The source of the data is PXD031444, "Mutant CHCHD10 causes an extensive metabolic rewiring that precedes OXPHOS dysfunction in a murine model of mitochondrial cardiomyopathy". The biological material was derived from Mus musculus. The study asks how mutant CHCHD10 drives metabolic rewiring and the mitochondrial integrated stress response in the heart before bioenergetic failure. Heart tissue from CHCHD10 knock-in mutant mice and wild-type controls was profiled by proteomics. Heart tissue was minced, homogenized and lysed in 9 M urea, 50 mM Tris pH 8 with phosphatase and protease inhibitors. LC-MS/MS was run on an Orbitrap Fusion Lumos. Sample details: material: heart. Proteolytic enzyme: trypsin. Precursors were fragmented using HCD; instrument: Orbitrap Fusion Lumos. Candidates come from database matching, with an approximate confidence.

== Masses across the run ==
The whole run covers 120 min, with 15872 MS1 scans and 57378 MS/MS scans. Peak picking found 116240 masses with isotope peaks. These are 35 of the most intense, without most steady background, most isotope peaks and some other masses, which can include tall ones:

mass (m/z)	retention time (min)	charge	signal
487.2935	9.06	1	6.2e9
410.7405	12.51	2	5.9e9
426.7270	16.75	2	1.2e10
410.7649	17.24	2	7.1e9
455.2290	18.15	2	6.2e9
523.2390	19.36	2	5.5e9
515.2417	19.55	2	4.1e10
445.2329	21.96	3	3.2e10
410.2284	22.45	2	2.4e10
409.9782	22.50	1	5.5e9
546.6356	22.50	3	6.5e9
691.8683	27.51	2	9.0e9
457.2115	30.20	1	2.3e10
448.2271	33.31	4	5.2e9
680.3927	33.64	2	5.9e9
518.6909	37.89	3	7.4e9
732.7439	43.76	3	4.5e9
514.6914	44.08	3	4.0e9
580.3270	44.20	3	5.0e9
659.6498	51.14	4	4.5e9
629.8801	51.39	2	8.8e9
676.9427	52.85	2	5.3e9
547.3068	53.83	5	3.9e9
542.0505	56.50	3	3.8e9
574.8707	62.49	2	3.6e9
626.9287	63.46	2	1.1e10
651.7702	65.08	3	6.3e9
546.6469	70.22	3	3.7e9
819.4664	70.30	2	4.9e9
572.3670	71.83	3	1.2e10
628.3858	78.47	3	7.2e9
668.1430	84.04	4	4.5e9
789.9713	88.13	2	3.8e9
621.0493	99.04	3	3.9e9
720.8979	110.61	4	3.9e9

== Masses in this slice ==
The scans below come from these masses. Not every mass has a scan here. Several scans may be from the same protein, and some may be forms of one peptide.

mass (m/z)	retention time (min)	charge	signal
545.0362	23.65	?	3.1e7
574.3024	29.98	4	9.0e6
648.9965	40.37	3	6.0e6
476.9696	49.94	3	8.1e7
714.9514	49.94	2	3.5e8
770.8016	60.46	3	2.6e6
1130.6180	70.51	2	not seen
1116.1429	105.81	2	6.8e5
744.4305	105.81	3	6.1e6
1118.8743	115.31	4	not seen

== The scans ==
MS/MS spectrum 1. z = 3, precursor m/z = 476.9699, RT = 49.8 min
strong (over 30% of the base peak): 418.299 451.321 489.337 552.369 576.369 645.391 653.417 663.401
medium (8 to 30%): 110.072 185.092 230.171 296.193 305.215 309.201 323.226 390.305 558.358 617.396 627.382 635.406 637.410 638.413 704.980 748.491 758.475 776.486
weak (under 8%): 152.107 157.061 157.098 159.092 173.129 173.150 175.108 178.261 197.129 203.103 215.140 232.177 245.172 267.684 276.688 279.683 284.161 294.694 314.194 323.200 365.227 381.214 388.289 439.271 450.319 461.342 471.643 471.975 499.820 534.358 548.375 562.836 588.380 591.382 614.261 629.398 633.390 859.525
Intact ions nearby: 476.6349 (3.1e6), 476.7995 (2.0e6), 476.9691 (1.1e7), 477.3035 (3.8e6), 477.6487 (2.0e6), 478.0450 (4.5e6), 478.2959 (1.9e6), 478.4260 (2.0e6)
Peptide call: [+304.2071]-LASSLTTK[+304.2071]
Confidence in the match: very strong, 99%
Competing matches: none in contention
Source protein: Cytochrome b-c1 complex subunit 2, mitochondrial (Uqcrc2, Q9DB77)
Peak identities:
175.108  int(TT-CO)
185.092  int(TT-H2O)
197.129  int(LT-H2O)
203.103  int(TT)
215.140  int(LT)
267.684  y2-H2O²⁺
276.688  y2²⁺
305.215  tag ion
314.194  y6³⁺
390.305  a1
418.299  b1
451.321  y1
461.342  a2
489.337  b2
534.358  y2-H2O
548.375  a3
552.369  y2
558.358  b3-H2O
576.369  b3
635.406  y3-H2O
645.391  b4-H2O
653.417  y3
663.401  b4
748.491  y4-H2O
758.475  b5-H2O
776.486  b5
859.525  b6-H2O

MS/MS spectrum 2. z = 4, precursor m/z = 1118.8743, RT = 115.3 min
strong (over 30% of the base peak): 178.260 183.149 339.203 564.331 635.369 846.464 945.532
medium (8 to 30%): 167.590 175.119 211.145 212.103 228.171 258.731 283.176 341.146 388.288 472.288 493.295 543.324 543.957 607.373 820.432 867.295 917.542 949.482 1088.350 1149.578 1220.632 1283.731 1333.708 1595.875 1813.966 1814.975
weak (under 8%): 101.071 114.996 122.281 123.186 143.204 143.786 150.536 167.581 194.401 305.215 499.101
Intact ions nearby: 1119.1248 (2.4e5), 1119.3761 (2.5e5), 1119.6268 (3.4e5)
Peptide call: [+304.2071]-TSAAPGGVPLQPQDLEFTK[+304.2071]LPNGLVIASLENYAPLSR
Confidence in the match: strong, 90%
Competing matches: none in contention
Source protein: Cytochrome b-c1 complex subunit 2, mitochondrial (Uqcrc2, Q9DB77)
Peak identities:
101.071  immonium Q
175.119  y1
183.149  int(PL-CO)
211.145  int(PL)
212.103  int(PN)
305.215  tag ion
339.203  int(PLQ)
341.146  int(PQD)
472.288  y4
493.295  b2
543.324  y5
564.331  b3
607.373  a4
635.369  b4
820.432  y7
846.464  b7
917.542  a8
945.532  b8
949.482  y8
1149.578  y10
1220.632  y11
1283.731  b11
1333.708  y12
1813.966  y17
1814.975  y17 isotope

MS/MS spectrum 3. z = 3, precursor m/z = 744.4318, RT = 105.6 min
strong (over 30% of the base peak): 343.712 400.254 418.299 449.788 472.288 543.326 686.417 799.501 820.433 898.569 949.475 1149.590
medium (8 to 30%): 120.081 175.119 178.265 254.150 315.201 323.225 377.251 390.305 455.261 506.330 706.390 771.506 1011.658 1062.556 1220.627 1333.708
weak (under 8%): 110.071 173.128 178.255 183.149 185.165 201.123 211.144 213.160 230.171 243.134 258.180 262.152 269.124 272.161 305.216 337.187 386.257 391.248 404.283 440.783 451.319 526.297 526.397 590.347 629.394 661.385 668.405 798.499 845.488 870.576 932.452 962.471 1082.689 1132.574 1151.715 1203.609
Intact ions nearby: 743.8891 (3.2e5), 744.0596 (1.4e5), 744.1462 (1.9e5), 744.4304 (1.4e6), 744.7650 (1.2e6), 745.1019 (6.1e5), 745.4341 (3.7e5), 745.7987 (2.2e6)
Against scan 2, this peptide measures about 2241.19 Da lighter. Shared peaks include scan 2's y1, y4, y5, y7, y8, y10, y11 and y12.
Peptide call: [+304.2071]-LPNGLVIASLENYAPLSR
Confidence in the match: very strong, 99%
Competing matches: none in contention
Source protein: Cytochrome b-c1 complex subunit 2, mitochondrial (Uqcrc2, Q9DB77)
Peak identities:
173.128  int(SL-CO)
175.119  y1
183.149  int(PL-CO)
185.165  int(LV-CO)
201.123  int(SL)
211.144  int(PL)
213.160  int(LV)
243.134  int(LE)
254.150  int(IAS-H2O)
262.152  y2
269.124  int(PNG)
272.161  int(IAS)
305.216  tag ion
390.305  a1
418.299  b1
455.261  y4-NH3
472.288  y4
526.297  y5-NH3
543.326  y5
629.394  b3
668.405  b4-H2O
686.417  b4
706.390  y6
771.506  a5
799.501  b5
820.433  y7
870.576  a6
898.569  b6
932.452  y8-NH3
949.475  y8
1011.658  b7
1062.556  y9
1082.689  b8
1132.574  y10-NH3
1149.590  y10
1151.715  b9-H2O
1203.609  y11-NH3
1220.627  y11
1333.708  y12

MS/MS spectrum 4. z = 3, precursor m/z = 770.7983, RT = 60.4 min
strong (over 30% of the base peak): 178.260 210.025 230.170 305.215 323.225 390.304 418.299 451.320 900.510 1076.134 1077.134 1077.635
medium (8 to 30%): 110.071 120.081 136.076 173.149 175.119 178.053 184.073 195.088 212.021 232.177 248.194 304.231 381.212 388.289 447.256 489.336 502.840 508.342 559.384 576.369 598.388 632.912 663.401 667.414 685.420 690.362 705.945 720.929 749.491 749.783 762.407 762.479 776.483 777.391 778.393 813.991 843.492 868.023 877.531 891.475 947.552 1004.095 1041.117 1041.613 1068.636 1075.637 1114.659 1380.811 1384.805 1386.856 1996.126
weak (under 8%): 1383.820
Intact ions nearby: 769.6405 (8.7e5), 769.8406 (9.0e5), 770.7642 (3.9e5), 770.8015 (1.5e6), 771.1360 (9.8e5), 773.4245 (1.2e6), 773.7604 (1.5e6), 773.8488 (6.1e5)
Relative to scan 1, the neutral mass is about 881.49 Da heavier. Recurring here: that scan's b1, b2, b3, b4, b5 and y1.
Peptide call: [+304.2071]-LASSLTTK[+304.2071]GASSFK[+304.2071]
Confidence in the match: very strong, 99%
Competing matches: none in contention
Source protein: Cytochrome b-c1 complex subunit 2, mitochondrial (Uqcrc2, Q9DB77)
Peak identities:
120.081  immonium F
305.215  tag ion
390.304  a1
418.299  b1
451.320  y1
489.336  b2
576.369  b3
598.388  y2
663.401  b4
667.414  y3-H2O
685.420  y3
705.945  b8²⁺
776.483  b5
843.492  y5
868.023  y11²⁺
877.531  b6
900.510  y6

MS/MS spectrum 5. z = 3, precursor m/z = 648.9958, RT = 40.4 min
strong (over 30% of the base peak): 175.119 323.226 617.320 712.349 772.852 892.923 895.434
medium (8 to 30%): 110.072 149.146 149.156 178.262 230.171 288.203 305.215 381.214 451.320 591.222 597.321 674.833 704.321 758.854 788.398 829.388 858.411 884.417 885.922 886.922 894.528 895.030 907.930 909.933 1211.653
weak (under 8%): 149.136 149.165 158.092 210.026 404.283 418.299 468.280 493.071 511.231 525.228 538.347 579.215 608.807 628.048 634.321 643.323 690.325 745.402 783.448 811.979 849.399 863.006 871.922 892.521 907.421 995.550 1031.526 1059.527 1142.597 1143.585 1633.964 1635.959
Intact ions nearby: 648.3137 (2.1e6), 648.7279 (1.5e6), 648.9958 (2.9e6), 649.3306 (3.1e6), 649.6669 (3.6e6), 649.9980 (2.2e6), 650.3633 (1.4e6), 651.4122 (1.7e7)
Peptide call: [+304.2071]-YEDSNNLGTSHLLR, carrying a sodium ion in place of a proton (+21.982 Da) at an undetermined site
Confidence in the match: strong, 90%
Competing matches: none in contention
Source protein: Cytochrome b-c1 complex subunit 2, mitochondrial (Uqcrc2, Q9DB77)
Peak identities:
110.072  immonium H
158.092  y1-NH3
175.119  y1
288.203  y2
305.215  tag ion
468.280  b1
538.347  y4
597.321  b2
643.323  parent-NH3³⁺
674.833  y12²⁺
772.852  b11²⁺
783.448  y7
829.388  b12²⁺
1211.653  y11

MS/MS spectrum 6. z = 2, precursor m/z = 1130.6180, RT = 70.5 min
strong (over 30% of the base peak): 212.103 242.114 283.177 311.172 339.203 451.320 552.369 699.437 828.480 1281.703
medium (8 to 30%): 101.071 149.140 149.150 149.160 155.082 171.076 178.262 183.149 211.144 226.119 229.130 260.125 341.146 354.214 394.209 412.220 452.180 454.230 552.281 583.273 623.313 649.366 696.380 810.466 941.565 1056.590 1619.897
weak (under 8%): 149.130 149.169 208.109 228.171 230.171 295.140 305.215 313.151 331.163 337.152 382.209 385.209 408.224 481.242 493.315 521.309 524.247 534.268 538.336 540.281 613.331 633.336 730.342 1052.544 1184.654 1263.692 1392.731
Peptide call: TSAAPGGVPLQPQDLEFTK[+304.2071]
Confidence in the match: very strong, 99%
Competing matches: none in contention
Source protein: Cytochrome b-c1 complex subunit 2, mitochondrial (Uqcrc2, Q9DB77)
Peak identities:
101.071  immonium Q
155.082  int(PG)
171.076  b2-H2O
183.149  int(PL-CO)
211.144  int(PL)
212.103  int(PGG)
226.119  int(QP)
242.114  b3-H2O
260.125  b3
305.215  tag ion
311.172  int(PGGV)
313.151  b4-H2O
331.163  b4
339.203  int(PLQ)
341.146  int(PQD)
408.224  int(PGGVP)
451.320  y1
454.230  int(PQDL)
521.309  int(PGGVPL)
524.247  b7-H2O
552.369  y2
583.273  int(PQDLE)
623.313  b8-H2O
696.380  y9-H2O²⁺
699.437  y3
730.342  int(PQDLEF)
810.466  y4-H2O
828.480  y4
941.565  y5
1056.590  y6
1184.654  y7
1263.692  y8-H2O
1281.703  y8
1392.731  y9-NH3
1619.897  y11

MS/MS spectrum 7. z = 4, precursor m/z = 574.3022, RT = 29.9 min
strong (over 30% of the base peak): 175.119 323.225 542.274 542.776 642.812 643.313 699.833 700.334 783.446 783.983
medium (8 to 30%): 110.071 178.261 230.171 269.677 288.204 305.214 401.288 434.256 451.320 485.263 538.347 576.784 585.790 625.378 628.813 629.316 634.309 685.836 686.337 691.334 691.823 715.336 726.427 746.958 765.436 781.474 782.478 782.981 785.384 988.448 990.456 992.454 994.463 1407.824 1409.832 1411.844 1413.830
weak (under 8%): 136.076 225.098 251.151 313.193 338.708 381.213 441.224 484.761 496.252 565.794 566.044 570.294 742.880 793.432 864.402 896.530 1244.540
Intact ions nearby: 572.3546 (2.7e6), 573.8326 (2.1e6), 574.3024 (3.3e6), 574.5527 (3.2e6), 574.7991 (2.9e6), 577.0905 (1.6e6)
Compared with scan 5, this peptide measures about 349.21 Da heavier. Recurring here: that scan's y1, y2, y4 and y7.
Peptide call: [+304.2071]-AGSRYEDSNNLGTSHLLR
Confidence in the match: very strong, 99%
Competing matches: none in contention
Source protein: Cytochrome b-c1 complex subunit 2, mitochondrial (Uqcrc2, Q9DB77)
Peak identities:
110.071  immonium H
136.076  immonium Y
175.119  y1
269.677  y4²⁺
288.204  y2
305.214  tag ion
313.193  y5²⁺
338.708  b4²⁺
401.288  y3
484.761  b6²⁺
538.347  y4
542.274  b7²⁺
542.776  b7²⁺ isotope
576.784  b8-H2O²⁺
585.790  b8²⁺
625.378  y5
642.812  b9²⁺
643.313  b9²⁺ isotope
699.833  b10²⁺
700.334  b10²⁺ isotope
726.427  y6
765.436  y7-H2O
783.446  y7
896.530  y8

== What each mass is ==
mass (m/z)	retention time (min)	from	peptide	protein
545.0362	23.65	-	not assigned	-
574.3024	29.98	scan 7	[+304.2071]-AGSRYEDSNNLGTSHLLR	Uqcrc2
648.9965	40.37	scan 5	[+304.2071]-YEDSNNLGTSHLLR with a sodium ion in place of a proton (+21.982 Da); the site is not settled	Uqcrc2
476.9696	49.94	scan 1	[+304.2071]-LASSLTTK[+304.2071]	Uqcrc2
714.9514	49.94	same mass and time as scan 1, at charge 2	[+304.2071]-LASSLTTK[+304.2071]	Uqcrc2
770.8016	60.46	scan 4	[+304.2071]-LASSLTTK[+304.2071]GASSFK[+304.2071]	Uqcrc2
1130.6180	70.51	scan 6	TSAAPGGVPLQPQDLEFTK[+304.2071]	Uqcrc2
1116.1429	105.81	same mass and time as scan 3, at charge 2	[+304.2071]-LPNGLVIASLENYAPLSR	Uqcrc2
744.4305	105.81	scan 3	[+304.2071]-LPNGLVIASLENYAPLSR	Uqcrc2
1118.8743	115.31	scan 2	[+304.2071]-TSAAPGGVPLQPQDLEFTK[+304.2071]LPNGLVIASLENYAPLSR	Uqcrc2

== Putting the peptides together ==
- Scans 1, 2, 3, 4, 5, 6 and 7: 7 peptides of Cytochrome b-c1 complex subunit 2, mitochondrial (Uqcrc2, Q9DB77). These scans cover residues 24-60 and 67-98 of its 453 residues.